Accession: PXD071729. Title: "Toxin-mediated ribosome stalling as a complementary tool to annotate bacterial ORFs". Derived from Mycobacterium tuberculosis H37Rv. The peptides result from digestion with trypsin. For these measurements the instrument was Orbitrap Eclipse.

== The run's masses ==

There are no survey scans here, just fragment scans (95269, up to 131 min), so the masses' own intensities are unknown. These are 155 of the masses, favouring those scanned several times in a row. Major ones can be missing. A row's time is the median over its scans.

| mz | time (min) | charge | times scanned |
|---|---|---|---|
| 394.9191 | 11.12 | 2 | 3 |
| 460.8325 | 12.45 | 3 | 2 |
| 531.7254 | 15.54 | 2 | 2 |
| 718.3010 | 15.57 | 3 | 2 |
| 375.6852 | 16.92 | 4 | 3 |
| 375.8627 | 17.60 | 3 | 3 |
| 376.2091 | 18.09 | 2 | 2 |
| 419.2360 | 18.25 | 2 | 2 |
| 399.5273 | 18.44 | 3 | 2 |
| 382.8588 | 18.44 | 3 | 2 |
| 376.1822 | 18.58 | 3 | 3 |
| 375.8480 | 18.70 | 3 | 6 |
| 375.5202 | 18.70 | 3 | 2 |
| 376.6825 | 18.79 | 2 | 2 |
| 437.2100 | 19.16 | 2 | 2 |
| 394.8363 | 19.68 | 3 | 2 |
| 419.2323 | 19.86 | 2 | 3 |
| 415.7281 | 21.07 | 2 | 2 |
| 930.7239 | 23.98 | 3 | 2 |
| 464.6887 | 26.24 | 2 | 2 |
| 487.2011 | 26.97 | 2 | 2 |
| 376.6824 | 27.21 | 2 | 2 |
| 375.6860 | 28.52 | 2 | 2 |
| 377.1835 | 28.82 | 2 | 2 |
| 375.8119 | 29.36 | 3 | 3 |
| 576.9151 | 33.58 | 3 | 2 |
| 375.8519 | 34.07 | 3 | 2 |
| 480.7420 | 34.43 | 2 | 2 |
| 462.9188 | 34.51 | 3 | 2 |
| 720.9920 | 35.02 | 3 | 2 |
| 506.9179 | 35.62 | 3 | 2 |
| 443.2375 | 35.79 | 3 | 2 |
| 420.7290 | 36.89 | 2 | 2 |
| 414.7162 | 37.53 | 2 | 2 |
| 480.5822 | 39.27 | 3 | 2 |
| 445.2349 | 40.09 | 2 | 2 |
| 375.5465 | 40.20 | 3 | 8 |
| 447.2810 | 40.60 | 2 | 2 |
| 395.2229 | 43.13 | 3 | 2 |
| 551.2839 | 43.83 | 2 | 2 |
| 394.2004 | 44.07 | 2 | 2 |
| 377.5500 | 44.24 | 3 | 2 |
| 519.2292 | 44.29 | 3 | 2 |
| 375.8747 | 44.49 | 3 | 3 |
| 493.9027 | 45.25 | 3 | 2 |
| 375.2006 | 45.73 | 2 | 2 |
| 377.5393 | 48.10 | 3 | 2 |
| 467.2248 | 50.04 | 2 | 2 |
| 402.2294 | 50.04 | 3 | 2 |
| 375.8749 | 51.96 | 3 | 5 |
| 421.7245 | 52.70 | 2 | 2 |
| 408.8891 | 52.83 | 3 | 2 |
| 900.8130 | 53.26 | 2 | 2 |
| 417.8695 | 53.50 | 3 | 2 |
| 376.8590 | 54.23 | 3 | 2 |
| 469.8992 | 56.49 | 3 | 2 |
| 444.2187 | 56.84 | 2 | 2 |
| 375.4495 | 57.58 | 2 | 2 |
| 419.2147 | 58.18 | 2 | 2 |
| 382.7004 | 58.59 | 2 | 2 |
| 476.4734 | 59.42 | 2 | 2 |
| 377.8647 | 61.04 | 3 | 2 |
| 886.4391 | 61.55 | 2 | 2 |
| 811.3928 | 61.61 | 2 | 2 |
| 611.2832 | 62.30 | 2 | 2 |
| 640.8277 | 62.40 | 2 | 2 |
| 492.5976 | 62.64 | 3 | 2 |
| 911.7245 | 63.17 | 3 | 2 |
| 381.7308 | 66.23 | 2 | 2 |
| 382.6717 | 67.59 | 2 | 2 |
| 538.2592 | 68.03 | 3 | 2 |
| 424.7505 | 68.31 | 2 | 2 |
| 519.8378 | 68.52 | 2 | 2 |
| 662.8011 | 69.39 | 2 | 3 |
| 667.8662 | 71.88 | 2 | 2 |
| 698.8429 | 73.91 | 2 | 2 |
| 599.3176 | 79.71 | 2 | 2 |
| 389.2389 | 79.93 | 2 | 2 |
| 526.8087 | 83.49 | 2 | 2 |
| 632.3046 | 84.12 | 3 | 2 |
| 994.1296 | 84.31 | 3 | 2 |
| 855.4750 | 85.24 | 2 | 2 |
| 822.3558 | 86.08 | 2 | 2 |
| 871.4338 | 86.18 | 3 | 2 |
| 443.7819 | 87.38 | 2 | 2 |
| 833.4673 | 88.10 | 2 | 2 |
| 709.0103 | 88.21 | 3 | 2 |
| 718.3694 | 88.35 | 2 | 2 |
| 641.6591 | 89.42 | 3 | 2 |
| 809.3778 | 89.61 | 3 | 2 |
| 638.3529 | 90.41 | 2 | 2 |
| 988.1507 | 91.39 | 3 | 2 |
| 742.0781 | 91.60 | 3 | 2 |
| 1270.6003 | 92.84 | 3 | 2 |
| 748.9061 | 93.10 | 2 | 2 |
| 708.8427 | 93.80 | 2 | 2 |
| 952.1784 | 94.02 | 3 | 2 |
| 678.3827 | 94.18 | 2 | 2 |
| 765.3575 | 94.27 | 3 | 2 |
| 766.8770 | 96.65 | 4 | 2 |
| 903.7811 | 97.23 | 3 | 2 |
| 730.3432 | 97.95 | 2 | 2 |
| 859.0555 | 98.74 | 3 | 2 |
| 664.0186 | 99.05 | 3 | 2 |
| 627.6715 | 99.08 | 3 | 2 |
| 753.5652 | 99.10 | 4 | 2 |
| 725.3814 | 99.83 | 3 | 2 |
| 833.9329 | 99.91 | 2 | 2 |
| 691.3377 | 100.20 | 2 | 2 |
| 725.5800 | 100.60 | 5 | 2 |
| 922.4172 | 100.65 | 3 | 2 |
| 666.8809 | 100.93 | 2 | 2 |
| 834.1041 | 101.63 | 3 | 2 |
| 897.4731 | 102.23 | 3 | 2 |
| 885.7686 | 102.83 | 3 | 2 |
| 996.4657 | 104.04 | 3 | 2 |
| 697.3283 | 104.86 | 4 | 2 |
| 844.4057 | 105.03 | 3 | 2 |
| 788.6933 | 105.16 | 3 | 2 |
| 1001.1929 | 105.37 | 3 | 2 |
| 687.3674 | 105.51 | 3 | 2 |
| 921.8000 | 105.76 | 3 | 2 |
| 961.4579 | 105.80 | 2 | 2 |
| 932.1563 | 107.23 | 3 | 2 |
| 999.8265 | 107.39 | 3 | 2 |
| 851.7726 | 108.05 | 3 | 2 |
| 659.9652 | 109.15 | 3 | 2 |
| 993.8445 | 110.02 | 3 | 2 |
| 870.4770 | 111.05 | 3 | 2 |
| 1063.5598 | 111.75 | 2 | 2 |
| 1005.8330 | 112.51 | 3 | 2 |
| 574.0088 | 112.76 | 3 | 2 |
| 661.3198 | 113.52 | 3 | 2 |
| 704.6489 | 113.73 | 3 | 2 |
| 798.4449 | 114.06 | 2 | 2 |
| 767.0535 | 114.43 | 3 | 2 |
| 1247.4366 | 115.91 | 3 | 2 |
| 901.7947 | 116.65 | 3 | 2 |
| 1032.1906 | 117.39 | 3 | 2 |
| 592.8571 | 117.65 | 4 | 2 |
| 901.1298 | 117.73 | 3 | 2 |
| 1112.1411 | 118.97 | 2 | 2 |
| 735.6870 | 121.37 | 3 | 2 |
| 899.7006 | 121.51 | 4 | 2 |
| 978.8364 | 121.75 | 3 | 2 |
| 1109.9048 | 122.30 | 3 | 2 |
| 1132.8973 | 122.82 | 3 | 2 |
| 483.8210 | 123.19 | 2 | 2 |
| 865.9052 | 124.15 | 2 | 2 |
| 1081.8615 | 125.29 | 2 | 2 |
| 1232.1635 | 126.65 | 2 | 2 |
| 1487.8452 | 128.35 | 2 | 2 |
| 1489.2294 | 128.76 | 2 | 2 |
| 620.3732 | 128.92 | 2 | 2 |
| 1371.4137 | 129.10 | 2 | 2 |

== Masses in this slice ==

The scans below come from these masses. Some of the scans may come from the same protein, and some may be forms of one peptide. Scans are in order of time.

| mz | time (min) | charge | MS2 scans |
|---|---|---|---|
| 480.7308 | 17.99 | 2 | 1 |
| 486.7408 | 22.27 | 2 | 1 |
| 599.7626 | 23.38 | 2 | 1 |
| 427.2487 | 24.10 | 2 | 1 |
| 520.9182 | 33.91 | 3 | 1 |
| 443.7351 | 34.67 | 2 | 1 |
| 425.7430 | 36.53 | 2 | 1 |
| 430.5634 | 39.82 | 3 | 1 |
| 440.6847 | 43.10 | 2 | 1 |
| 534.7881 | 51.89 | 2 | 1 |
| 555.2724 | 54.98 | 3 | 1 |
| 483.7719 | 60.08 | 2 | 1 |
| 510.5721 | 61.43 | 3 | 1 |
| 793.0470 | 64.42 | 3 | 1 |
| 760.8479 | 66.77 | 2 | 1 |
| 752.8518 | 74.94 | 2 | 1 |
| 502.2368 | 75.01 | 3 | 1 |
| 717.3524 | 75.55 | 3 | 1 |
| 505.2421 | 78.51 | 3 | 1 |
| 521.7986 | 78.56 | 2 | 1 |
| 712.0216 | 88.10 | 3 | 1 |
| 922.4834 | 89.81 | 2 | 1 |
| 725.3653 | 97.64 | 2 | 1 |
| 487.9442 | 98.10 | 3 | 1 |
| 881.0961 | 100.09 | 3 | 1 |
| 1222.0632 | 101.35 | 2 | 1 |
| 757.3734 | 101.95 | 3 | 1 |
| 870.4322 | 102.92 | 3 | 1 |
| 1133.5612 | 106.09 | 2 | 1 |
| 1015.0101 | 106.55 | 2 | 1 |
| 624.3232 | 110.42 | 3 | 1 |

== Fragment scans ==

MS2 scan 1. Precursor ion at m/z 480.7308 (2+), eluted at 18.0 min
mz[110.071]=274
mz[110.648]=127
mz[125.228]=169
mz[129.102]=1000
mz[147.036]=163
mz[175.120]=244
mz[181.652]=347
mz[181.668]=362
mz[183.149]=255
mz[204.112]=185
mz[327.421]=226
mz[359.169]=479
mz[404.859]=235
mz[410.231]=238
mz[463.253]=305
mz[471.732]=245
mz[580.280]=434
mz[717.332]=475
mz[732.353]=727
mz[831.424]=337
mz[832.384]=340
Best hit: KDHEFER 95%
Protein: Protein translocase subunit SecA 1 (secA1, P9WGP5)
Fragment assignments: y5^2 = 359.169 | y5 = 717.332 | y4 = 580.280 | imm(H) = 110.071 | p-H2O^2 = 471.732 | y1 = 175.120

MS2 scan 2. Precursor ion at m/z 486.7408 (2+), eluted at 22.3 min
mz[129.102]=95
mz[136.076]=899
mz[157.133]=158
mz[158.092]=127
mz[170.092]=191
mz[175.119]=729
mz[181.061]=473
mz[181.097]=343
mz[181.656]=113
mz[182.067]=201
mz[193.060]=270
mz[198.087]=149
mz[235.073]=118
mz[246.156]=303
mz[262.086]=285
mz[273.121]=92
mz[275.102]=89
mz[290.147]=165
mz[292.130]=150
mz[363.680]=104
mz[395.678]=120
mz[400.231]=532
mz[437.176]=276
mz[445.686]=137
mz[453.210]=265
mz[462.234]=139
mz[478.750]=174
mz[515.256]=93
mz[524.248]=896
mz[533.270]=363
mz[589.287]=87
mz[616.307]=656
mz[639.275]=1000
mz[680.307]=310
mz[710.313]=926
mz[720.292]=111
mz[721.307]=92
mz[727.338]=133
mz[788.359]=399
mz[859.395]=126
Best hit: LASGEDPQR 99%
Protein: HTH-type transcriptional repressor Rv1474c (Rv1474c, O53165)
Fragment assignments: y1 = 175.119 | y3 = 400.231 | y7 = 788.359 | a2 = 157.133 | y1-NH3 = 158.092 | y8 = 859.395 | y4 = 515.256
Probable co-eluting peptide: NM[Oxidation]ADAYDR, 2+, precursor 486.20. Ions: b2 = 262.086 | y2 = 290.147 | y3 = 453.210 | y4 = 524.248 | y5 = 639.275 | y6 = 710.313

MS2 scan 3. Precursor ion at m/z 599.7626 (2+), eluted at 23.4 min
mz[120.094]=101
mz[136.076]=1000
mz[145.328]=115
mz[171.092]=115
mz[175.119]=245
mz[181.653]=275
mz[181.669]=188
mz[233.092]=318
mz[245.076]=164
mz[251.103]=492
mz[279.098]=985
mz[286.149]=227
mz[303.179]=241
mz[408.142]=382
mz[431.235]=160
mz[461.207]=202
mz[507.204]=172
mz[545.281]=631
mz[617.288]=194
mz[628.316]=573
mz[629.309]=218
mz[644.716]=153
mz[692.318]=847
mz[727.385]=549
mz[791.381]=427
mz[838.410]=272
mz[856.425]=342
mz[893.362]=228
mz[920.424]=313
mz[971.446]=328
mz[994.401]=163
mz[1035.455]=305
Best hit: YDEVM[Oxidation]NQQR 99%
Protein: Protein translocase subunit SecA 1 (secA1, P9WGP5)
Fragment assignments: imm(Y) = 136.076 | b2 = 279.098 | y5 = 692.318 | y4 = 545.281 | y5-CH4SO = 628.316 | y6-CH4SO = 727.385 | a2 = 251.103 | y6 = 791.381 | b3 = 408.142 | y7-CH4SO = 856.425 | y7 = 920.424 | y8 = 1035.455 | y1 = 175.119 | y2 = 303.179 | y2-NH3 = 286.149 | b4 = 507.204 | int(DE) = 245.076 | y3 = 431.235

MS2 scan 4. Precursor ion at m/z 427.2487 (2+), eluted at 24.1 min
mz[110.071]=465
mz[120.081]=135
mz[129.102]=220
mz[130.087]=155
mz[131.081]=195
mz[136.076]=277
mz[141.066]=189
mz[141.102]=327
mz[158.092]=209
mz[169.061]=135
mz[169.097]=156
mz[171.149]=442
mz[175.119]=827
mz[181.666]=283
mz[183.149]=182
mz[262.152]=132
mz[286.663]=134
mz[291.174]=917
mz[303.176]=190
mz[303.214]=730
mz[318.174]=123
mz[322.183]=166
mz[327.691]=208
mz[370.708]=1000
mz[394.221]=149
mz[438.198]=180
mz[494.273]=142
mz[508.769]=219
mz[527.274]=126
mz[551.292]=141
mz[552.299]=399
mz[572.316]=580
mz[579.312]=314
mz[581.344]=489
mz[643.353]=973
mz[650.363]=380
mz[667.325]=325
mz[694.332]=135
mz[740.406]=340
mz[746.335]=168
Best hit: LPAGPDKR 99%
Protein: Uncharacterized protein Rv2226 (Rv2226, P9WLH9) (or a close relative)
Fragment assignments: y7^2 = 370.708 | y6 = 643.353 | y1 = 175.119 | y2 = 303.214 | y5 = 572.316 | y7 = 740.406 | int(PA-CO) = 141.102 | y1-NH3 = 158.092 | a2 = 183.149 | int(PAGPD) = 438.198 | y6^2 = 322.183 | int(PA) = 169.097 | y5^2 = 286.663

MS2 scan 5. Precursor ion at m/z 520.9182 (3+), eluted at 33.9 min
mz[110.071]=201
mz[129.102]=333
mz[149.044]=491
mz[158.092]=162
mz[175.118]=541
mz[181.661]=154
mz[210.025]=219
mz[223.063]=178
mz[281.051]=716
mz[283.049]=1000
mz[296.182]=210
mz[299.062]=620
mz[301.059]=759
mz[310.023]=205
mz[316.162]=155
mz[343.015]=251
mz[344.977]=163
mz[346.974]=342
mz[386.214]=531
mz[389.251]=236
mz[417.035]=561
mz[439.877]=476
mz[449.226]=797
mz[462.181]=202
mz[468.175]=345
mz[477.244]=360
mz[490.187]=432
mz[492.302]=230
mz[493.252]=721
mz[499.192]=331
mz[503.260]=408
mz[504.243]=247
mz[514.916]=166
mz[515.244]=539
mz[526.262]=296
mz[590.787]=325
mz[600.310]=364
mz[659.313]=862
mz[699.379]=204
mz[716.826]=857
Best hit: KDHEFERDDLTR 99%
Protein: Protein translocase subunit SecA 1 (secA1, P9WGP5)
Fragment assignments: y10^2 = 659.313 | y11^2 = 716.826 | y1 = 175.118 | p-NH3^3 = 515.244 | y10^3 = 439.877 | y9^2 = 590.787 | y8^2 = 526.262 | y3 = 389.251 | imm(H) = 110.071 | p-H2O^3 = 514.916 | y1-NH3 = 158.092

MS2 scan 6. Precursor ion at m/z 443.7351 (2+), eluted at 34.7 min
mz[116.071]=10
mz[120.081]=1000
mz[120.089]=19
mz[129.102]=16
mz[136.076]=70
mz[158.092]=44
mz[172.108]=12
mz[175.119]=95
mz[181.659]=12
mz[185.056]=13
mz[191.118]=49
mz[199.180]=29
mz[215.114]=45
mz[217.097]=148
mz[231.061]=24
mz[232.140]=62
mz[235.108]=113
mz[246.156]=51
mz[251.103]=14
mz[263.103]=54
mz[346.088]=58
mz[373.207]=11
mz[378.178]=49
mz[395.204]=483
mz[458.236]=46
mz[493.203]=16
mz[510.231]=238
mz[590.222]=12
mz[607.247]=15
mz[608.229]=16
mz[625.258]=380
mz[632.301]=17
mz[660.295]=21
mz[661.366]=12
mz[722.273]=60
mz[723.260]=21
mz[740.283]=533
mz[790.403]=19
Best hit: ILSDPDAR 90%
Protein: Possible resolvase (Rv0921, I6WZS4)
Fragment assignments: y1 = 175.119 | y2 = 246.156 | y4 = 458.236 | y1-NH3 = 158.092 | a2 = 199.180 | y6 = 660.295
Probable co-eluting peptide: FDDDYGR, 2+, precursor 444.18. Ions: y2 = 232.140 | b2 = 263.103 | y3 = 395.204 | y4 = 510.231 | y5 = 625.258 | y6 = 740.283

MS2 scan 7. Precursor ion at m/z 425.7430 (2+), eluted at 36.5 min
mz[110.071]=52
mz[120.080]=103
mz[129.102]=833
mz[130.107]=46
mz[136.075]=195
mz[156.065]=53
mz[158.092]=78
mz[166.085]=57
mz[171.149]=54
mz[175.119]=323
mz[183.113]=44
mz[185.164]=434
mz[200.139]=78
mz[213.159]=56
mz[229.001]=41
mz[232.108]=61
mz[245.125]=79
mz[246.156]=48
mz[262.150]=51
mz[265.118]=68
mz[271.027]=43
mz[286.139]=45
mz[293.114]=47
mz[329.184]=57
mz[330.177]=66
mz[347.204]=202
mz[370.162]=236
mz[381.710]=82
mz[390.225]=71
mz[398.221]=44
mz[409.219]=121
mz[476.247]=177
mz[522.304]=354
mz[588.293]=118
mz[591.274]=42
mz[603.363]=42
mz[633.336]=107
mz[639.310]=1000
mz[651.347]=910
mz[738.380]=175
Best hit: AKELFSR 99%
Protein: Protein translocase subunit SecA 1 (secA1, P9WGP5)
Fragment assignments: y5 = 651.347 | y4 = 522.304 | y1 = 175.119 | y3 = 409.219 | y5-H2O = 633.336 | imm(F) = 120.080 | y6-NH3^2 = 381.710 | y2-NH3 = 245.125 | b2 = 200.139 | y1-NH3 = 158.092 | y6^2 = 390.225 | b6-NH3^2 = 330.177 | b3 = 329.184 | y2 = 262.150 | b2-NH3 = 183.113
Probable co-eluting peptide: LVYETAR, 2+, precursor 426.24. Ions: b2 = 213.159 | y2 = 246.156 | y3 = 347.204 | y4 = 476.247 | y5 = 639.310 | y6 = 738.380

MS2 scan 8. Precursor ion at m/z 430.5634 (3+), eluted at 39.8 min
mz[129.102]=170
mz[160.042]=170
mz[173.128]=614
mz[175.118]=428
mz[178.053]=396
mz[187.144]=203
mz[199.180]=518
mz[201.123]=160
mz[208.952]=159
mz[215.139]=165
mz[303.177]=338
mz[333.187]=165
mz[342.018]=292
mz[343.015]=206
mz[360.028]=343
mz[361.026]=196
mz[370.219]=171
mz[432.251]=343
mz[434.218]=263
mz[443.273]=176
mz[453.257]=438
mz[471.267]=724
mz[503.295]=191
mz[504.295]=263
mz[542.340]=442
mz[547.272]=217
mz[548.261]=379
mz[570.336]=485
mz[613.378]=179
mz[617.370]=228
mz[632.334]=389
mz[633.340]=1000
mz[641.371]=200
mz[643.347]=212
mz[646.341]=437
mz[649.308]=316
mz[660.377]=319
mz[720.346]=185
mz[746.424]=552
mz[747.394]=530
Best hit: RGGVTVATNMAGR 99%
Protein: Protein translocase subunit SecA 1 (secA1, P9WGP5)
Fragment assignments: b5 = 471.267 | b6 = 570.336 | a6 = 542.340 | b5-H2O = 453.257 | y1 = 175.118 | y5 = 548.261 | y3 = 303.177 | y6 = 649.308 | y4 = 434.218 | b7 = 641.371 | y7 = 720.346 | a7 = 613.378 | a5 = 443.273 | b4 = 370.219

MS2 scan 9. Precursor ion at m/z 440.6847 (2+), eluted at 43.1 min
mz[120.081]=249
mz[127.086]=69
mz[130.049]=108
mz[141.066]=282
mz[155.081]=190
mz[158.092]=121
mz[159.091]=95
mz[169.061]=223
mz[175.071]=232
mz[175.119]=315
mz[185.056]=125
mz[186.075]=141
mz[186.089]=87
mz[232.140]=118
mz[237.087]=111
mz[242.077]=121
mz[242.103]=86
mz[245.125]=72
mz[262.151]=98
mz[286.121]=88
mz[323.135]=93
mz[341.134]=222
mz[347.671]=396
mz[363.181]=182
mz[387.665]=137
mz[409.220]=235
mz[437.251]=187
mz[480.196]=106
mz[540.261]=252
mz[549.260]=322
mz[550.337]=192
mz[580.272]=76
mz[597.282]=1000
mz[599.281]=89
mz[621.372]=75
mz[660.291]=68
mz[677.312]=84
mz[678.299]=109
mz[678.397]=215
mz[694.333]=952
Best hit: DSEWMGR 99%
Protein: Protein translocase subunit SecA 1 (secA1, P9WGP5)
Fragment assignments: y4 = 549.260 | y1 = 175.119 | a2 = 175.071 | y3 = 363.181 | b2-H2O = 185.056 | y1-NH3 = 158.092 | y2 = 232.140 | y5 = 678.299 | imm(W) = 159.091 | y5-H2O = 660.291
Probable co-eluting peptide: ANPGMFSR, 2+, precursor 440.21. Ions: b2 = 186.089 | y2 = 262.151 | y3 = 409.220 | y4 = 540.261 | y5 = 597.282 | y6 = 694.333

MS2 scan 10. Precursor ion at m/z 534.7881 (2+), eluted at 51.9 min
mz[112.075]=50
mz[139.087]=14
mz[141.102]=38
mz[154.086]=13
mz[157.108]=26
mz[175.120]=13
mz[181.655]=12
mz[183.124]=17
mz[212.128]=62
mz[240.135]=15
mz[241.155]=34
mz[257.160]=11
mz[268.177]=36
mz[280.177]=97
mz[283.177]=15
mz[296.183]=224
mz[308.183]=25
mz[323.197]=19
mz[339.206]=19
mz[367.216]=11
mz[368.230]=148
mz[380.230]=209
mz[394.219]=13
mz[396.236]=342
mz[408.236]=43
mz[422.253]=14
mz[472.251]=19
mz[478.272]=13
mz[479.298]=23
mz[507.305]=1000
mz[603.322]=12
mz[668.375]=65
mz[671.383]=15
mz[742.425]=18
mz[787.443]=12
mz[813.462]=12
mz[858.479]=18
Best hit: EGTLPVPAER 90%
Protein: Possible resolvase (Rv0921, I6WZS4)
Fragment assignments: y6 = 668.375 | y1-H2O = 157.108 | y4 = 472.251 | y1 = 175.120

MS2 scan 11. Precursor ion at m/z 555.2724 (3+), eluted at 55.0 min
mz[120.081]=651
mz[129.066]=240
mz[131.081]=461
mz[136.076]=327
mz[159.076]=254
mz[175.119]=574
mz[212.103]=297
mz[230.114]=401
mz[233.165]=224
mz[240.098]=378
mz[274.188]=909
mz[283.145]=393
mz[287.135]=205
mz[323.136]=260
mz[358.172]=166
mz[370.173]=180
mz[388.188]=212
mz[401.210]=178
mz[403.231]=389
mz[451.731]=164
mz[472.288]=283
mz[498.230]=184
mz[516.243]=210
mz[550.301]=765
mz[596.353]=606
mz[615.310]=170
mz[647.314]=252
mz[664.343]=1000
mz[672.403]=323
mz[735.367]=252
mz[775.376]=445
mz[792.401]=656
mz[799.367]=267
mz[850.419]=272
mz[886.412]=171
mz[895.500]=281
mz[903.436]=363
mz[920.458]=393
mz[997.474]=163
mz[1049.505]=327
Best hit: SAQTQVEQQNFEVR 99%
Protein: Protein translocase subunit SecA 1 (secA1, P9WGP5)
Fragment assignments: y5 = 664.343 | y2 = 274.188 | y4 = 550.301 | y6 = 792.401 | imm(F) = 120.081 | y1 = 175.119 | a2 = 131.081 | y6-NH3 = 775.376 | int(QT) = 230.114 | y7 = 920.458 | y3 = 403.231 | y7-NH3 = 903.436 | y8 = 1049.505 | int(QT-H2O) = 212.103 | b2 = 159.076 | y5-NH3 = 647.314 | b4 = 388.188 | b5 = 516.243 | b3 = 287.135 | b5-H2O = 498.230 | b4-H2O = 370.173 | b6 = 615.310 | int(QTQ) = 358.172 | y7-H2O^2 = 451.731

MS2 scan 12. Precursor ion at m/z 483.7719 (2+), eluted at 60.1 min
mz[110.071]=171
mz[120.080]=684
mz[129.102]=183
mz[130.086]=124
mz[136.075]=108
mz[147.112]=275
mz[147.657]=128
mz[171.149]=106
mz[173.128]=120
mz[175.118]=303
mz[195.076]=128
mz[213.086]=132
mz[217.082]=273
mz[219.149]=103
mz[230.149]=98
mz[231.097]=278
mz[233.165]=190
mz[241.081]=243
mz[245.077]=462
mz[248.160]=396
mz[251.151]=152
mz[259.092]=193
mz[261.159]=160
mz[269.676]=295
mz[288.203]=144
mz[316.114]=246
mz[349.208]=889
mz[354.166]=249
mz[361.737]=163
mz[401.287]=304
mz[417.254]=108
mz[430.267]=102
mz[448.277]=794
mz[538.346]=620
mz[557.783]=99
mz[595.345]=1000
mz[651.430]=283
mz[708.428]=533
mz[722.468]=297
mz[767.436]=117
Best hit: DEALHLIR 99%
Protein: Uncharacterized protein Rv2226 (Rv2226, P9WLH9) (or a close relative)
Fragment assignments: y4 = 538.346 | b2 = 245.077 | y3 = 401.287 | y1 = 175.118 | y6 = 722.468 | y4^2 = 269.676 | y5 = 651.430 | a2 = 217.082 | b3 = 316.114 | imm(H) = 110.071 | y6^2 = 361.737 | y2 = 288.203 | y7-H2O^2 = 417.254
Probable co-eluting peptide: EELFVTTK, 2+, precursor 483.76. Ions: y1 = 147.112 | y2 = 248.160 | b2 = 259.092 | y3 = 349.208 | y4 = 448.277 | y5 = 595.345 | y6 = 708.428

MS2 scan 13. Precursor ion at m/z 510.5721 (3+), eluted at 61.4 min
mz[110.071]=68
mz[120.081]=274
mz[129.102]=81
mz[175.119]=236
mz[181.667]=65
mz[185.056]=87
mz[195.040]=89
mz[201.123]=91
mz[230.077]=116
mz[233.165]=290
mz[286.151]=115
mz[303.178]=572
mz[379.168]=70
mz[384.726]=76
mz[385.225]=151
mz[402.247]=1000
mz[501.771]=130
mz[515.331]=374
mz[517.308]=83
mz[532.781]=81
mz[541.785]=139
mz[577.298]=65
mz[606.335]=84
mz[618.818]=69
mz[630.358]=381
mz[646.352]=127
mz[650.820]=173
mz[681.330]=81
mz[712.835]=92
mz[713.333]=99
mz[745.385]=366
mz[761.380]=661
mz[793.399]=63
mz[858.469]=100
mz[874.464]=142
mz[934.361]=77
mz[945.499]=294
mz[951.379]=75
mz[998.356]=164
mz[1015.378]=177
Best hit: DNM[Oxidation]AHSLDDLVQR 99%
Protein: Protein translocase subunit SecA 1 (secA1, P9WGP5)
Fragment assignments: y3 = 402.247 | y2 = 303.178 | y5 = 630.358 | y4 = 515.331 | y6 = 745.385 | y8 = 945.499 | y1 = 175.119 | b9 = 1015.378 | y11^2 = 650.820 | b9-NH3 = 998.356 | y9^2 = 541.785 | b2 = 230.077 | y2-NH3 = 286.151 | y7 = 858.469 | int(SL) = 201.123 | y9-H2O^2 = 532.781 | b9-CH4SO = 951.379 | y11-CH4SO^2 = 618.818 | imm(H) = 110.071 | y10^2 = 577.298

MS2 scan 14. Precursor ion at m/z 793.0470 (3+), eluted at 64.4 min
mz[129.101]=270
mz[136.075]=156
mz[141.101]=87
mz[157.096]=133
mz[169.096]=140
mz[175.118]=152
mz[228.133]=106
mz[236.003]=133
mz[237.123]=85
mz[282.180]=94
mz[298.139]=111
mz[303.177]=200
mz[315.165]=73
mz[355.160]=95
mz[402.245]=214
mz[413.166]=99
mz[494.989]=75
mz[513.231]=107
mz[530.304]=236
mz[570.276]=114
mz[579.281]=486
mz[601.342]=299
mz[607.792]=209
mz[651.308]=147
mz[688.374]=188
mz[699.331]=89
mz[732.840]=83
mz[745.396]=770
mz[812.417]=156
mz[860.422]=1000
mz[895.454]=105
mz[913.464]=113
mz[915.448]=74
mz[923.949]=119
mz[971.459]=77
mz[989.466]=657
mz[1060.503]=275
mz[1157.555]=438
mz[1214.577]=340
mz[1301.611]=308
Best hit: GVASESPALTYSGPAEDGSAQVQR 99%
Protein: Protein translocase subunit SecA 1 (secA1, P9WGP5)
Fragment assignments: y8 = 860.422 | y7 = 745.396 | y9 = 989.466 | y11^2 = 579.281 | y11 = 1157.555 | y12 = 1214.577 | y13 = 1301.611 | y5 = 601.342 | y10 = 1060.503 | a2 = 129.101 | y4 = 530.304 | y3 = 402.245 | y12^2 = 607.792 | y2 = 303.177 | y6 = 688.374 | imm(Y) = 136.075 | b9 = 812.417 | y1 = 175.118 | y13^2 = 651.308 | int(PA) = 169.096 | b2 = 157.096 | y18^2 = 923.949 | y11-H2O^2 = 570.276 | b10 = 913.464 | int(PAE) = 298.139 | b6-H2O = 513.231 | b3 = 228.133 | b10-H2O = 895.454 | int(PAED) = 413.166 | int(GPAE) = 355.160 | int(PAL) = 282.180 | b8 = 699.331 | int(PA-CO) = 141.101 | y14^2 = 732.840 | y9-H2O = 971.459 | b4 = 315.165

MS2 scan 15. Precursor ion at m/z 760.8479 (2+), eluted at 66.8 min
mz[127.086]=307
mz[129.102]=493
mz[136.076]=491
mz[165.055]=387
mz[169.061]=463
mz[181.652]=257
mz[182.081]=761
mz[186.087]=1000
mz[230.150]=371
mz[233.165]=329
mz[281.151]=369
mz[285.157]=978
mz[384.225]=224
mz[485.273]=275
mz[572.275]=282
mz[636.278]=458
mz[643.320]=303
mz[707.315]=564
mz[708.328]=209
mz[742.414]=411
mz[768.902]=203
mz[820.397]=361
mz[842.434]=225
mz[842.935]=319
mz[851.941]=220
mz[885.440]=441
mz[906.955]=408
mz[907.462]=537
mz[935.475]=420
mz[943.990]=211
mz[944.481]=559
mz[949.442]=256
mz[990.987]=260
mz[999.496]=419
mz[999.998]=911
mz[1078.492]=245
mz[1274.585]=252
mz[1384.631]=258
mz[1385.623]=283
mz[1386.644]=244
Best hit: EAELEEIAGEGAM[Oxidation]R 90%
Protein: Protein translocase subunit SecA 1 (secA1, P9WGP5)
Fragment assignments: y7 = 707.315 | y6 = 636.278 | y9-CH4SO = 885.440 | y8 = 820.397 | y7-CH4SO = 643.320 | y9 = 949.442 | y10 = 1078.492

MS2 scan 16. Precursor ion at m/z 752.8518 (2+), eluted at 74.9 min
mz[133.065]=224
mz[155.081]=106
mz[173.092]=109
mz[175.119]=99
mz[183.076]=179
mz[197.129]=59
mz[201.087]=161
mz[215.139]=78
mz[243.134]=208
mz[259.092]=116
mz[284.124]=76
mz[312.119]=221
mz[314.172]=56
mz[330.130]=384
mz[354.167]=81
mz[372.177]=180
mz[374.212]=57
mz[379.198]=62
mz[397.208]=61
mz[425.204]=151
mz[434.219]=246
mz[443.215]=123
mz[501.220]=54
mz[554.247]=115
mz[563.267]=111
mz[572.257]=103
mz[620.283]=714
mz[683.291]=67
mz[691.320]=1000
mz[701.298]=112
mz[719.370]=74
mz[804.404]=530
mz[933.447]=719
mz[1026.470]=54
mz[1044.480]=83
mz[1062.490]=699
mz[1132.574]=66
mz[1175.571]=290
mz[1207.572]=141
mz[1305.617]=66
Compared with scan 15, this peptide measures about 15.99 Da lighter. Shifted by that mass: scan 15's y6 to 620.283, y7 to 691.320, y8 to 804.404, y9 to 933.447, y10 to 1062.490.
Best hit: EAELEEIAGEGAMR 99%
Protein: Protein translocase subunit SecA 1 (secA1, P9WGP5)
Fragment assignments: y7 = 691.320 | y9 = 933.447 | y6 = 620.283 | y10 = 1062.490 | y8 = 804.404 | b3 = 330.130 | y11 = 1175.571 | y4 = 434.219 | b3-H2O = 312.119 | int(EL) = 243.134 | int(ELE) = 372.177 | b2-H2O = 183.076 | b2 = 201.087 | b4-H2O = 425.204 | b4 = 443.215 | int(EE) = 259.092 | b5-H2O = 554.247 | b6 = 701.298 | a2 = 173.092 | b5 = 572.257 | y1 = 175.119 | y10-H2O = 1044.480 | int(ELE-H2O) = 354.167 | int(EL-CO) = 215.139 | b6-H2O = 683.291 | int(AEL) = 314.172 | int(ELEE) = 501.220

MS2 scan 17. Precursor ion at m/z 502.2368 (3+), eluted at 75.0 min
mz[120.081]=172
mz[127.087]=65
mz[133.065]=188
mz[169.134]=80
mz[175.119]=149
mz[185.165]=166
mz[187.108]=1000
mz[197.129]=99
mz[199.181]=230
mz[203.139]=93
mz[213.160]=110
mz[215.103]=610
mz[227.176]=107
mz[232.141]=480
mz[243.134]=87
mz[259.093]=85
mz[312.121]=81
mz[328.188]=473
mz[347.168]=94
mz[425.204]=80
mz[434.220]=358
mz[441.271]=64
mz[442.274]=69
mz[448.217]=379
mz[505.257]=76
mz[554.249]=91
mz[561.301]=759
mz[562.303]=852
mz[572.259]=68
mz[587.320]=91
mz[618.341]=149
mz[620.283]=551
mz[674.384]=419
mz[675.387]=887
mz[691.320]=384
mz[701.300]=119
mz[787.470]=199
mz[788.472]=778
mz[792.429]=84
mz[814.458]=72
The same neutral mass as scan 16, in a different charge state and at about the same time. Shared peaks include that scan's b5, b6, y1, y4, y6 and y7.
Best hit: EAELEEIAGEGAMR 90%
Protein: Protein translocase subunit SecA 1 (secA1, P9WGP5)
Fragment assignments: y6 = 620.283 | y7 = 691.320 | y4 = 434.220 | y1 = 175.119 | b6 = 701.300 | b5-H2O = 554.249 | b3-H2O = 312.121 | b4-H2O = 425.204 | b5 = 572.259
Probable co-eluting peptide: DVLLLTDGR, 2+, precursor 501.29. Ions: b2 = 215.103 | y2 = 232.141 | b3 = 328.188 | y3 = 347.168 | b4 = 441.271 | y4 = 448.217 | y5 = 561.301 | y6 = 674.384 | y7 = 787.470

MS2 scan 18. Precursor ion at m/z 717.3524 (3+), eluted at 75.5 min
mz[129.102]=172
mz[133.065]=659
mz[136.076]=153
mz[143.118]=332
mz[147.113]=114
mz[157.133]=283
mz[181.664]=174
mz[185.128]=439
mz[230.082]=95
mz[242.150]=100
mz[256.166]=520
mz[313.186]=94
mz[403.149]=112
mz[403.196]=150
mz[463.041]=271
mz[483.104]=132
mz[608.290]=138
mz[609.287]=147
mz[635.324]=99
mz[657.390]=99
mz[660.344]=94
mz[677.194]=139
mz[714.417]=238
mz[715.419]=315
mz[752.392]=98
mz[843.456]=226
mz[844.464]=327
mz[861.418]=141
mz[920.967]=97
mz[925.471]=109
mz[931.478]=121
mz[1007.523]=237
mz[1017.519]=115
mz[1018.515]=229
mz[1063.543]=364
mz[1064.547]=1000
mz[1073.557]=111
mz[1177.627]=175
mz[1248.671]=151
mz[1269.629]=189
Best hit: LAGM[Oxidation]TGTAQTEAAELHEIYK 90%
Protein: Protein translocase subunit SecA 1 (secA1, P9WGP5)
Fragment assignments: b2 = 185.128 | a2 = 157.133 | y1-H2O = 129.102 | imm(Y) = 136.076 | y1 = 147.113 | y9 = 1073.557 | b3 = 242.150
Probable co-eluting peptide: LAALGYEGPQTALK, 2+, precursor 716.39. Ions: b3 = 256.166 | y6 = 657.390 | y7 = 714.417 | y8 = 843.456 | y10 = 1063.543

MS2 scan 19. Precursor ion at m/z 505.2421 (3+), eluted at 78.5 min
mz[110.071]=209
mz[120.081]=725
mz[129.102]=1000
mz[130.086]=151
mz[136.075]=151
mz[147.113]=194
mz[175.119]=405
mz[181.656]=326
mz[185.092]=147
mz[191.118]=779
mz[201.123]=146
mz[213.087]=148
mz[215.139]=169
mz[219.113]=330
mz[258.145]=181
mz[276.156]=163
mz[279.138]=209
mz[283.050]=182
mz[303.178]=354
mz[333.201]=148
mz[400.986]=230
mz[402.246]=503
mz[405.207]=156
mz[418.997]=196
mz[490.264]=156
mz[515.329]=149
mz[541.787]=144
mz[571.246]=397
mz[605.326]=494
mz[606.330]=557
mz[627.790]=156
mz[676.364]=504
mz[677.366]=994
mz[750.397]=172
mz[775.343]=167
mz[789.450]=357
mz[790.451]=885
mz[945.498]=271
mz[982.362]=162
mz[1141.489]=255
Compared with scan 13, the neutral mass is about 15.99 Da lighter. Shared peaks include that scan's y1, y2, y3, y4, y8 and y9^2.
Best hit: DNMAHSLDDLVQR 99%
Protein: Protein translocase subunit SecA 1 (secA1, P9WGP5)
Fragment assignments: y3 = 402.246 | y1 = 175.119 | y2 = 303.178 | y8 = 945.498 | imm(H) = 110.071 | b9-NH3 = 982.362 | y4 = 515.329 | y9^2 = 541.787
Probable co-eluting peptide: AFLASLTER, 2+, precursor 504.28. Ions: b2 = 219.113 | y3 = 405.207 | b5 = 490.264 | y5 = 605.326 | y6 = 676.364 | y7 = 789.450

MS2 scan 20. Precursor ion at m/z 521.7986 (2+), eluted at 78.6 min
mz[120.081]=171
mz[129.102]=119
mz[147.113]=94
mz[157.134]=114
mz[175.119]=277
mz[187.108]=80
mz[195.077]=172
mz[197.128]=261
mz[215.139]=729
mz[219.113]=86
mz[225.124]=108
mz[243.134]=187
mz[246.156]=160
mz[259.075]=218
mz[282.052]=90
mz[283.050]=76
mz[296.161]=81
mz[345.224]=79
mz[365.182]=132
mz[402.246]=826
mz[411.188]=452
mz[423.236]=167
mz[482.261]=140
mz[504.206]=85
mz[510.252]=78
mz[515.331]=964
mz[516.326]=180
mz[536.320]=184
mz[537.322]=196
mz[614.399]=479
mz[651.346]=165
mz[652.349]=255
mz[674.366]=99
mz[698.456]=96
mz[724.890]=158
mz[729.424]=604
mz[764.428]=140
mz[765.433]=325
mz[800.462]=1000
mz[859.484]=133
Best hit: ELADVLGVAR 99%
Protein: Uncharacterized protein Rv2226 (Rv2226, P9WLH9)
Fragment assignments: y8 = 800.462 | y5 = 515.331 | y4 = 402.246 | a2 = 215.139 | y7 = 729.424 | y6 = 614.399 | b4-H2O = 411.188 | y1 = 175.119 | b2 = 243.134 | y2 = 246.156 | b2-H2O = 225.124 | b3-H2O = 296.161 | y3 = 345.224 | b5-H2O = 510.252
Probable co-eluting peptide: EM[Oxidation]LDLFTR, 2+, precursor 520.76. Ions: y3 = 423.236 | y4 = 536.320 | y5 = 651.346 | y6 = 764.428

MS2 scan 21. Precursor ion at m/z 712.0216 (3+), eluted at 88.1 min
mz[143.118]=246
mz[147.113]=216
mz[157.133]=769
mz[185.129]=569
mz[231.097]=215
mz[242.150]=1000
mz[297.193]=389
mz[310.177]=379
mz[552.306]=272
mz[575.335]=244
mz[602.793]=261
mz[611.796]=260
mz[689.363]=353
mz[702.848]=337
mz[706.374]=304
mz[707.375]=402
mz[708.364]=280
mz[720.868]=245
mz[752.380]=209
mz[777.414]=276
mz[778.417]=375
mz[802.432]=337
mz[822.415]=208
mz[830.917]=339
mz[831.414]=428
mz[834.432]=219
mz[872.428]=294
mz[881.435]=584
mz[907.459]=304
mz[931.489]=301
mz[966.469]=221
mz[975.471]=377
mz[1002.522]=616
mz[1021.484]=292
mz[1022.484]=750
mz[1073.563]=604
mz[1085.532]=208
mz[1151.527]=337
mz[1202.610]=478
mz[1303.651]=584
Compared with scan 18, this peptide measures about 15.99 Da lighter. Shared peaks include scan 18's b2, b3, y1 and y9.
Best hit: LAGMTGTAQTEAAELHEIYK 99%
Protein: Protein translocase subunit SecA 1 (secA1, P9WGP5)
Fragment assignments: b3 = 242.150 | a2 = 157.133 | y8 = 1002.522 | y9 = 1073.563 | y16^2 = 881.435 | y11 = 1303.651 | b2 = 185.129 | y10 = 1202.610 | b9 = 831.414 | y2 = 310.177 | y18^2 = 975.471 | y5 = 689.363 | y15^2 = 830.917 | y7 = 931.489 | y16-H2O^2 = 872.428 | y4 = 552.306 | y18-H2O^2 = 966.469 | y1 = 147.113 | int(TE) = 231.097
Probable co-eluting peptide: GLTEDEAMAMVVR, 2+, precursor 711.34. Ions: y5 = 575.335 | y6 = 706.374 | y7 = 777.414 | y9 = 1021.484

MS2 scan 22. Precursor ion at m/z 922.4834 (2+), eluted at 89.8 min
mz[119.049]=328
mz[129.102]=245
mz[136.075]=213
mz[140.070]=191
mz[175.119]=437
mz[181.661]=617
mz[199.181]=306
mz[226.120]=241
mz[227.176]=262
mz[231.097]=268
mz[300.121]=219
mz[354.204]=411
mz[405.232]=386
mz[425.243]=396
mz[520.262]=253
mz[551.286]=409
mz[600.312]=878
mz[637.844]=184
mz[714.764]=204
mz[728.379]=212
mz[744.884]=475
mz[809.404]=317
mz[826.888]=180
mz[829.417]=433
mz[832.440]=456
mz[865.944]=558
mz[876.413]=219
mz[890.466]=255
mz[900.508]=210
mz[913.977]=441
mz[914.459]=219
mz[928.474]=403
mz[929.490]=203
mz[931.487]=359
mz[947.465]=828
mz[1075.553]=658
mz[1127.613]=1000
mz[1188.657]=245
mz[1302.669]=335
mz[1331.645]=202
Best hit: ILEGENLKDQALDMVR 99%
Protein: Protein translocase subunit SecA 1 (secA1, P9WGP5)
Fragment assignments: y8 = 947.465 | y9 = 1075.553 | y15^2 = 865.944 | y13^2 = 744.884 | y7 = 832.440 | p-NH3^2 = 913.977 | y1 = 175.119 | y3 = 405.232 | y11 = 1302.669 | y14^2 = 809.404 | a2 = 199.181 | b2 = 227.176 | y4 = 520.262 | y10 = 1188.657

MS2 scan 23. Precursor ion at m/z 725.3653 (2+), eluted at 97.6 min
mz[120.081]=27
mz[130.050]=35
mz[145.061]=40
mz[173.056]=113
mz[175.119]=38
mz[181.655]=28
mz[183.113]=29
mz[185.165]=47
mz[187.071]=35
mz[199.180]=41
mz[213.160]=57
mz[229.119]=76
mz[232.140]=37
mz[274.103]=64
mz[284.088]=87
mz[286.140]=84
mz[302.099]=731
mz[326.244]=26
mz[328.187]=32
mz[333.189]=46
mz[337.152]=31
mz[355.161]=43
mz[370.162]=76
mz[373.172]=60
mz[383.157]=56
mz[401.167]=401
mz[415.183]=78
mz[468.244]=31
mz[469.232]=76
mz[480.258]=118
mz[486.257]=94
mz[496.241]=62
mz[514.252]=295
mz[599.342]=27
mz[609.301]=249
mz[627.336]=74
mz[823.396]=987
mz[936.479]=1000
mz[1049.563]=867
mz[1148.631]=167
Best hit: DGEVLIVDEFTGR 99%
Protein: Protein translocase subunit SecA 1 (secA1, P9WGP5)
Fragment assignments: y8 = 936.479 | y7 = 823.396 | y9 = 1049.563 | b3 = 302.099 | b4 = 401.167 | b5 = 514.252 | y5 = 609.301 | y10 = 1148.631 | y4 = 480.258 | b2 = 173.056 | a5 = 486.257 | b3-H2O = 284.088 | int(GEV) = 286.140 | int(EV) = 229.119 | b6 = 627.336 | a3 = 274.103 | b5-H2O = 496.241 | a4 = 373.172 | int(VL) = 213.160 | b4-H2O = 383.157 | int(VL-CO) = 185.165 | y3 = 333.189 | a2 = 145.061 | y1 = 175.119 | y2 = 232.140 | int(GE) = 187.071 | int(IVD) = 328.187 | imm(F) = 120.081 | a6 = 599.342 | int(VLI) = 326.244

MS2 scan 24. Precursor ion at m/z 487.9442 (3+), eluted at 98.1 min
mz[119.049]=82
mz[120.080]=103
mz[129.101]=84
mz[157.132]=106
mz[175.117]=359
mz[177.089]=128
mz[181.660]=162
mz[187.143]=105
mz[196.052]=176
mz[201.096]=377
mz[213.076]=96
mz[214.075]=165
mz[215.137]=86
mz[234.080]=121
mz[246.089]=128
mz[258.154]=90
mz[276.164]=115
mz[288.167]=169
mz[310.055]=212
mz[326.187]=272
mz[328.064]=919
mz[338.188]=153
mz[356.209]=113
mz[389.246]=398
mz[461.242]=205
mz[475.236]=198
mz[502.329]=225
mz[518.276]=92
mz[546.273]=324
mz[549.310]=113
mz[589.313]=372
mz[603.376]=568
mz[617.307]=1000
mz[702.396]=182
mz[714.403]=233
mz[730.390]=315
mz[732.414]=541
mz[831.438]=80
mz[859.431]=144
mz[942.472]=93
Best hit: RFNGAALETLLTR 99%
Protein: Protein translocase subunit SecA 1 (secA1, P9WGP5)
Fragment assignments: b6 = 617.307 | y5 = 603.376 | y6 = 732.414 | y3 = 389.246 | b3-NH3^2 = 201.096 | a6 = 589.313 | y1 = 175.117 | b5 = 546.273 | b7 = 730.390 | y6-H2O = 714.403 | y4 = 502.329 | b4 = 475.236 | a7 = 702.396 | b8 = 859.431 | y2 = 276.164 | int(TL-CO) = 187.143 | imm(F) = 120.080 | b9-H2O = 942.472 | a5 = 518.276 | y2-H2O = 258.154 | int(TL) = 215.137 | a8 = 831.438

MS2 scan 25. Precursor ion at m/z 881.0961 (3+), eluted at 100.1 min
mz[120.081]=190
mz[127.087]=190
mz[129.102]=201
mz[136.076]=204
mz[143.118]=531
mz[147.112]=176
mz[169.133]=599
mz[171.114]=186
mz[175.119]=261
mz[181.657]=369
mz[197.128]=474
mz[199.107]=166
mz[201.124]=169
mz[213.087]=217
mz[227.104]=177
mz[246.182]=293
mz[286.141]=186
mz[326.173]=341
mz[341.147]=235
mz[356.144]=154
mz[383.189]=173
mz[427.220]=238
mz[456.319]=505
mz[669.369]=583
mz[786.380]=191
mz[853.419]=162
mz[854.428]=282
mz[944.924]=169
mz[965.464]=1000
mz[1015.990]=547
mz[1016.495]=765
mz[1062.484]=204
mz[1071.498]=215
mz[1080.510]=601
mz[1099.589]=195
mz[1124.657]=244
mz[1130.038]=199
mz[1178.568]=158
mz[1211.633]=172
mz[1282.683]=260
Best hit: GLDPVETPEEYEAAW[Dioxidation]HSELPIVK 80%; else something else 20%
Protein: Protein translocase subunit SecA 1 (secA1, P9WGP5), if the peptide is right
Fragment assignments: y16^2 = 965.464 | y17^2 13C = 1016.495 | y18^2 = 1080.510 | int(PV-CO) = 169.133 | y17^2 = 1015.990 | a2 = 143.118 | y4 = 456.319 | int(PV) = 197.128 | int(LDP) = 326.173 | y2 = 246.182 | y11 = 1282.683 | int(PVET) = 427.220 | int(DP) = 213.087 | y18-H2O^2 = 1071.498 | imm(Y) = 136.076 | y1-H2O = 129.102 | y19^2 = 1130.038 | b3 = 286.141 | b2 = 171.114 | int(PE) = 227.104 | y1 = 147.112 | b4 = 383.189 | y10 = 1211.633 | int(TP) = 199.107 | y20^2 = 1178.568 | int(PEE) = 356.144

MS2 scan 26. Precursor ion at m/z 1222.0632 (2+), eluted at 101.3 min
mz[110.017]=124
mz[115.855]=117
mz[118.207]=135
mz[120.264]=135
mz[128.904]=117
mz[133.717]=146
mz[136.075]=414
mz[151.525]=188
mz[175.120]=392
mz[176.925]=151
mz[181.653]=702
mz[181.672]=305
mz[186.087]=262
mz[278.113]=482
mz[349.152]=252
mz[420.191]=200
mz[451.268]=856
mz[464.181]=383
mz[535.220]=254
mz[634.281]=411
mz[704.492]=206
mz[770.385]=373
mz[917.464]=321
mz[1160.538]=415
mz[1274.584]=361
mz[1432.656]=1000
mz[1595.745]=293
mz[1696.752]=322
Best hit: VAYNADITYGTNNEFGFDYLR 90%
Protein: Protein translocase subunit SecA 1 (secA1, P9WGP5)
Fragment assignments: y12 = 1432.656 | y3 = 451.268 | int(YN) = 278.113 | y9 = 1160.538 | imm(Y) = 136.075 | b6 = 634.281 | y1 = 175.120 | int(YNAD) = 464.181 | y6 = 770.385 | y10 = 1274.584 | y14 = 1696.752 | y7 = 917.464 | int(NA) = 186.087 | int(AYN) = 349.152 | int(AYNA) = 420.191

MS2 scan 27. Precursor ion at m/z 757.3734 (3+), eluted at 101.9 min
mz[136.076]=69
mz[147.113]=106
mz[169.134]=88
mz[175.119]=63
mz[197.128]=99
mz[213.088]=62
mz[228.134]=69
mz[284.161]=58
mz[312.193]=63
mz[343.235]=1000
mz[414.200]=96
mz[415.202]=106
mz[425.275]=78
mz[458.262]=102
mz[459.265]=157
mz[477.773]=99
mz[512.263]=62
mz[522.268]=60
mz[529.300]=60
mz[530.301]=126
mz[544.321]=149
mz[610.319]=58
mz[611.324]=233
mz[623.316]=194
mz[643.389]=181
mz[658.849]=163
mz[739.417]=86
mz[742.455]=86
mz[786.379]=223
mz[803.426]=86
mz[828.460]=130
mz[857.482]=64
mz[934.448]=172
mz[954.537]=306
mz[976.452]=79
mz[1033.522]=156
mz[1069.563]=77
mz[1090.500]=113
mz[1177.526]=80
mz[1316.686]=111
Best hit: TPLIISGPADGASNW[Trp->Kynurenin]YTEFAR 40%; else something else 60%
Protein: Protein translocase subunit SecA 1 (secA1, P9WGP5), if the peptide is right
Fragment assignments: y6 = 786.379 | y5 = 623.316 | y8 = 1090.500 | y9 = 1177.526 | y7 = 976.452 | b4 = 425.275 | imm(Y) = 136.076 | y1 = 175.119 | b3 = 312.193 | y4 = 522.268

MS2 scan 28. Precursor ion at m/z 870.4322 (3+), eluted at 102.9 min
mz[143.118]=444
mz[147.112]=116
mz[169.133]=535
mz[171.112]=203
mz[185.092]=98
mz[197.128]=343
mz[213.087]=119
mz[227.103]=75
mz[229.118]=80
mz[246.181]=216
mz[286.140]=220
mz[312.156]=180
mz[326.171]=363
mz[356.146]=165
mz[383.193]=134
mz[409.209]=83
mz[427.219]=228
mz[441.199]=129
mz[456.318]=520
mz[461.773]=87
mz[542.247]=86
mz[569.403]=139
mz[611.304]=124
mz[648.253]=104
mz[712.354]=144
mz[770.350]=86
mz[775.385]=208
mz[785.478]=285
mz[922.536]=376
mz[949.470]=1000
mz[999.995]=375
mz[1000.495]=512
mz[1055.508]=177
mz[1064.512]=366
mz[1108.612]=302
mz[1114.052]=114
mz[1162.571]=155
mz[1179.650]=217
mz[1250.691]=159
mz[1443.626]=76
Best hit: GLDPVETPEEYEAAWHSELPIVK 99%
Protein: Protein translocase subunit SecA 1 (secA1, P9WGP5)
Fragment assignments: y16^2 = 949.470 | int(PV-CO) = 169.133 | y4 = 456.318 | y17^2 13C = 1000.495 | a2 = 143.118 | y8 = 922.536 | y17^2 = 999.995 | y18^2 = 1064.512 | int(LDP) = 326.171 | int(PV) = 197.128 | y9 = 1108.612 | y7 = 785.478 | int(PVET) = 427.219 | b3 = 286.140 | y10 = 1179.650 | y2 = 246.181 | y20^3 = 775.385 | b2 = 171.112 | int(DPV) = 312.156 | y18-H2O^2 = 1055.508 | int(PEE) = 356.146 | y11 = 1250.691 | y20^2 = 1162.571 | b7 = 712.354 | y5 = 569.403 | b4 = 383.193 | int(DPVE) = 441.199 | b6 = 611.304 | int(DP) = 213.087 | y1 = 147.112 | y19^2 = 1114.052 | int(PEEYE) = 648.253 | int(DP-CO) = 185.092 | y8^2 = 461.773 | int(LD) = 229.118 | int(PE) = 227.103

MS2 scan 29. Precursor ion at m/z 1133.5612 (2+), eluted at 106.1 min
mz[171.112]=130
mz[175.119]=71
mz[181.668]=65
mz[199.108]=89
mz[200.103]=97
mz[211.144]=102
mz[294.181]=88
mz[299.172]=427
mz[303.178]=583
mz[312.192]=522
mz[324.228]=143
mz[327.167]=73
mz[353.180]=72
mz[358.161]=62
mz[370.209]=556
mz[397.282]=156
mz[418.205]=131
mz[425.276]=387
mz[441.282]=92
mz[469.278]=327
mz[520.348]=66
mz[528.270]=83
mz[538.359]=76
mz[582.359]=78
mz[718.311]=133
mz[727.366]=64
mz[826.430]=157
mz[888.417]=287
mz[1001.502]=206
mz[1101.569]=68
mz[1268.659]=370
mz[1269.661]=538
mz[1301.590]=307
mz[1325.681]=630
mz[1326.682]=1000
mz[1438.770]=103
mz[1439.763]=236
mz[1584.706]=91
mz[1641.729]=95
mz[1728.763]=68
Best hit: TPLIISGPADGASNWYTEFAR 90%
Protein: Protein translocase subunit SecA 1 (secA1, P9WGP5)
Fragment assignments: b3 = 312.192 | b4 = 425.276 | y11 = 1301.590 | a4 = 397.282 | int(PLI) = 324.228 | a2 = 171.112 | y15 = 1641.729 | y14 = 1584.706 | b2 = 199.108 | b3-H2O = 294.181 | b5 = 538.359 | y1 = 175.119 | y16 = 1728.763 | b5-H2O = 520.348
Probable co-eluting peptide: AVQAVLDEIGPAVIGLNADDQR, 2+, precursor 1132.60. Ions: b3 = 299.172 | y2 = 303.178 | b4 = 370.209 | y3 = 418.205 | b5 = 469.278 | b6 = 582.359 | y6 = 718.311 | b8 = 826.430 | y8 = 888.417 | y9 = 1001.502 | y12 = 1268.659 | y13 = 1325.681 | y14 = 1438.770

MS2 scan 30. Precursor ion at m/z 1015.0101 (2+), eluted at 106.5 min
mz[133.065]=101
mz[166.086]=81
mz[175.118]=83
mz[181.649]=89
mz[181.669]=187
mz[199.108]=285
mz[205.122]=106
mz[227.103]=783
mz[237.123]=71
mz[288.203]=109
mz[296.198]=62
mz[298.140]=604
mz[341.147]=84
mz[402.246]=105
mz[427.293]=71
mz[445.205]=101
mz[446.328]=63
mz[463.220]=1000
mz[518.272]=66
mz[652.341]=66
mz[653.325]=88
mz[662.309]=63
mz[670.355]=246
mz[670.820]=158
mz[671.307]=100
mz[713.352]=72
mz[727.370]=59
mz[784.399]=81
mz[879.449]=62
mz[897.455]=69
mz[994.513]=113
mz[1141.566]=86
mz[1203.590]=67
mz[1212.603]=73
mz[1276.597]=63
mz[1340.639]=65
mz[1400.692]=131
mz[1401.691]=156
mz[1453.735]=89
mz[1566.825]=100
Best hit: LADQKNPETLDDLLPEAF 90%
Protein: Protein translocase subunit SecA 1 (secA1, P9WGP5)
Fragment assignments: y4 = 463.220 | int(PEA) = 298.140 | b6 = 670.355 | b12^2 = 670.820 | y4-H2O = 445.205 | b14 = 1566.825 | b13 = 1453.735 | b6-NH3 = 653.325 | int(NPE) = 341.147 | y1 = 166.086 | y2 = 237.123 | b6-H2O = 652.341 | b12 = 1340.639 | b12-NH3^2 = 662.309 | b13^2 = 727.370

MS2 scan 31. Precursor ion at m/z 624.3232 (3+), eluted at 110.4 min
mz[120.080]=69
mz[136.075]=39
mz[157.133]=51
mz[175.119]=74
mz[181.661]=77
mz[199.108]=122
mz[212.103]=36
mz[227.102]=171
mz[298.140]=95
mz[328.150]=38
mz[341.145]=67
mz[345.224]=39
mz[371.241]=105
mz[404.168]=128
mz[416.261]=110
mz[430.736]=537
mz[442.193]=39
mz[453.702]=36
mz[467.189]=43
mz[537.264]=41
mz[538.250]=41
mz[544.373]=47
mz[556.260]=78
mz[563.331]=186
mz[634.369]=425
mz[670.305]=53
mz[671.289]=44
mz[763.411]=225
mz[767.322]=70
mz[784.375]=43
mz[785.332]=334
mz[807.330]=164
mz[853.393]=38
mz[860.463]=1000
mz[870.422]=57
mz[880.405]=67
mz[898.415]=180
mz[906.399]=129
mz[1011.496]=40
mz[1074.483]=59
Best hit: NPETLDDLLPEAFAVAR 99%
Protein: Protein translocase subunit SecA 1 (secA1, P9WGP5)
Fragment assignments: y8 = 860.463 | y8^2 = 430.736 | y6 = 634.369 | b7 = 785.332 | y7 = 763.411 | y5 = 563.331 | b8 = 898.415 | int(PE) = 227.102 | int(PE-CO) = 199.108 | y4 = 416.261 | int(PEA) = 298.140 | int(PETLD) = 556.260 | y1 = 175.119 | b7-H2O = 767.322 | imm(F) = 120.080 | b8-H2O = 880.405 | b3 = 341.145 | a8 = 870.422 | b6 = 670.305 | int(PETLDD) = 671.289 | b5-NH3 = 538.250 | b5-H2O = 537.264 | b9 = 1011.496 | b4 = 442.193 | y3 = 345.224 | int(PET) = 328.150 | b2 = 212.103

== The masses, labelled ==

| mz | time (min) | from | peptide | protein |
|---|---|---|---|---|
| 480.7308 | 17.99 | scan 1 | KDHEFER | secA1 |
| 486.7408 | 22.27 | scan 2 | LASGEDPQR | Rv1474c |
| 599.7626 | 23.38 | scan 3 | YDEVM[Oxidation]NQQR | secA1 |
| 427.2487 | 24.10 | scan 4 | LPAGPDKR | Rv2226 (or a close relative) |
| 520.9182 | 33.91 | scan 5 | KDHEFERDDLTR | secA1 |
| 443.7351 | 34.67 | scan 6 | ILSDPDAR | Possible resolvase (I6WZS4) |
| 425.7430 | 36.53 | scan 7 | AKELFSR | secA1 |
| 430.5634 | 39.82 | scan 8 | RGGVTVATNMAGR | secA1 |
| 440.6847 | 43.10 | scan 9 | DSEWMGR | secA1 |
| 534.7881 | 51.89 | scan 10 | EGTLPVPAER | Possible resolvase (I6WZS4) |
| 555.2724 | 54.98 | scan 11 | SAQTQVEQQNFEVR | secA1 |
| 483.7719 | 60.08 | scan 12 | DEALHLIR | Rv2226 (or a close relative) |
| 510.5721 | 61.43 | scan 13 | DNM[Oxidation]AHSLDDLVQR | secA1 |
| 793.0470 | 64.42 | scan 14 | GVASESPALTYSGPAEDGSAQVQR | secA1 |
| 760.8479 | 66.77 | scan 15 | EAELEEIAGEGAM[Oxidation]R | secA1 |
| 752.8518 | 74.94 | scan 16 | EAELEEIAGEGAMR | secA1 |
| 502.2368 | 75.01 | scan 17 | EAELEEIAGEGAMR | secA1 |
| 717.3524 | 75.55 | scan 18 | LAGM[Oxidation]TGTAQTEAAELHEIYK | secA1 |
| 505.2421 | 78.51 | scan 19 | DNMAHSLDDLVQR | secA1 |
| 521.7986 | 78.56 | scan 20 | ELADVLGVAR | Rv2226 |
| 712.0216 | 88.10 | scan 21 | LAGMTGTAQTEAAELHEIYK | secA1 |
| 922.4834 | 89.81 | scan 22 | ILEGENLKDQALDMVR | secA1 |
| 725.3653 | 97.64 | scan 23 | DGEVLIVDEFTGR | secA1 |
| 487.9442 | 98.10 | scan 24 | RFNGAALETLLTR | secA1 |
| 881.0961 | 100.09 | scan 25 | GLDPVETPEEYEAAW[Dioxidation]HSELPIVK (uncertain) | secA1, if the peptide is right |
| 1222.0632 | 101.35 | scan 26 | VAYNADITYGTNNEFGFDYLR | secA1 |
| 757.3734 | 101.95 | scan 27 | TPLIISGPADGASNW[Trp->Kynurenin]YTEFAR (only a guess) | secA1, if the peptide is right |
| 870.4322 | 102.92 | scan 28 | GLDPVETPEEYEAAWHSELPIVK | secA1 |
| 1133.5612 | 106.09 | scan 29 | TPLIISGPADGASNWYTEFAR | secA1 |
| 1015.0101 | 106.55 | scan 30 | LADQKNPETLDDLLPEAF | secA1 |
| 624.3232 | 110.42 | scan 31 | NPETLDDLLPEAFAVAR | secA1 |

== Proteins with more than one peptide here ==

- Scans 1, 3, 5, 7, 8, 9, 11, 13, 14, 15, 16, 17, 18, 19, 21, 22, 23, 24, 26, 28, 29, 30 and 31: 19 peptides of Protein translocase subunit SecA 1 (secA1, P9WGP5). These scans cover residues 50-71, 138-144, 167-200, 220-240, 297-303, 311-323, 368-387, 478-490, 512-534, 593-605, 625-638, 644-652, 662-677, 721-732, 751-764 and 885-908 of its 949 residues. Scans 25 and 27 may belong here too.
- Scans 4, 12 and 20: 3 peptides of Uncharacterized protein Rv2226 (Rv2226, P9WLH9). These scans cover residues 80-87, 296-305 and 413-420 of its 513 residues. 2 of the peptides could also come from a close relative.
- Scans 6 and 10: 2 peptides of Possible resolvase (Rv0921, I6WZS4). These scans cover residues 23-32 and 106-113 of its 193 residues.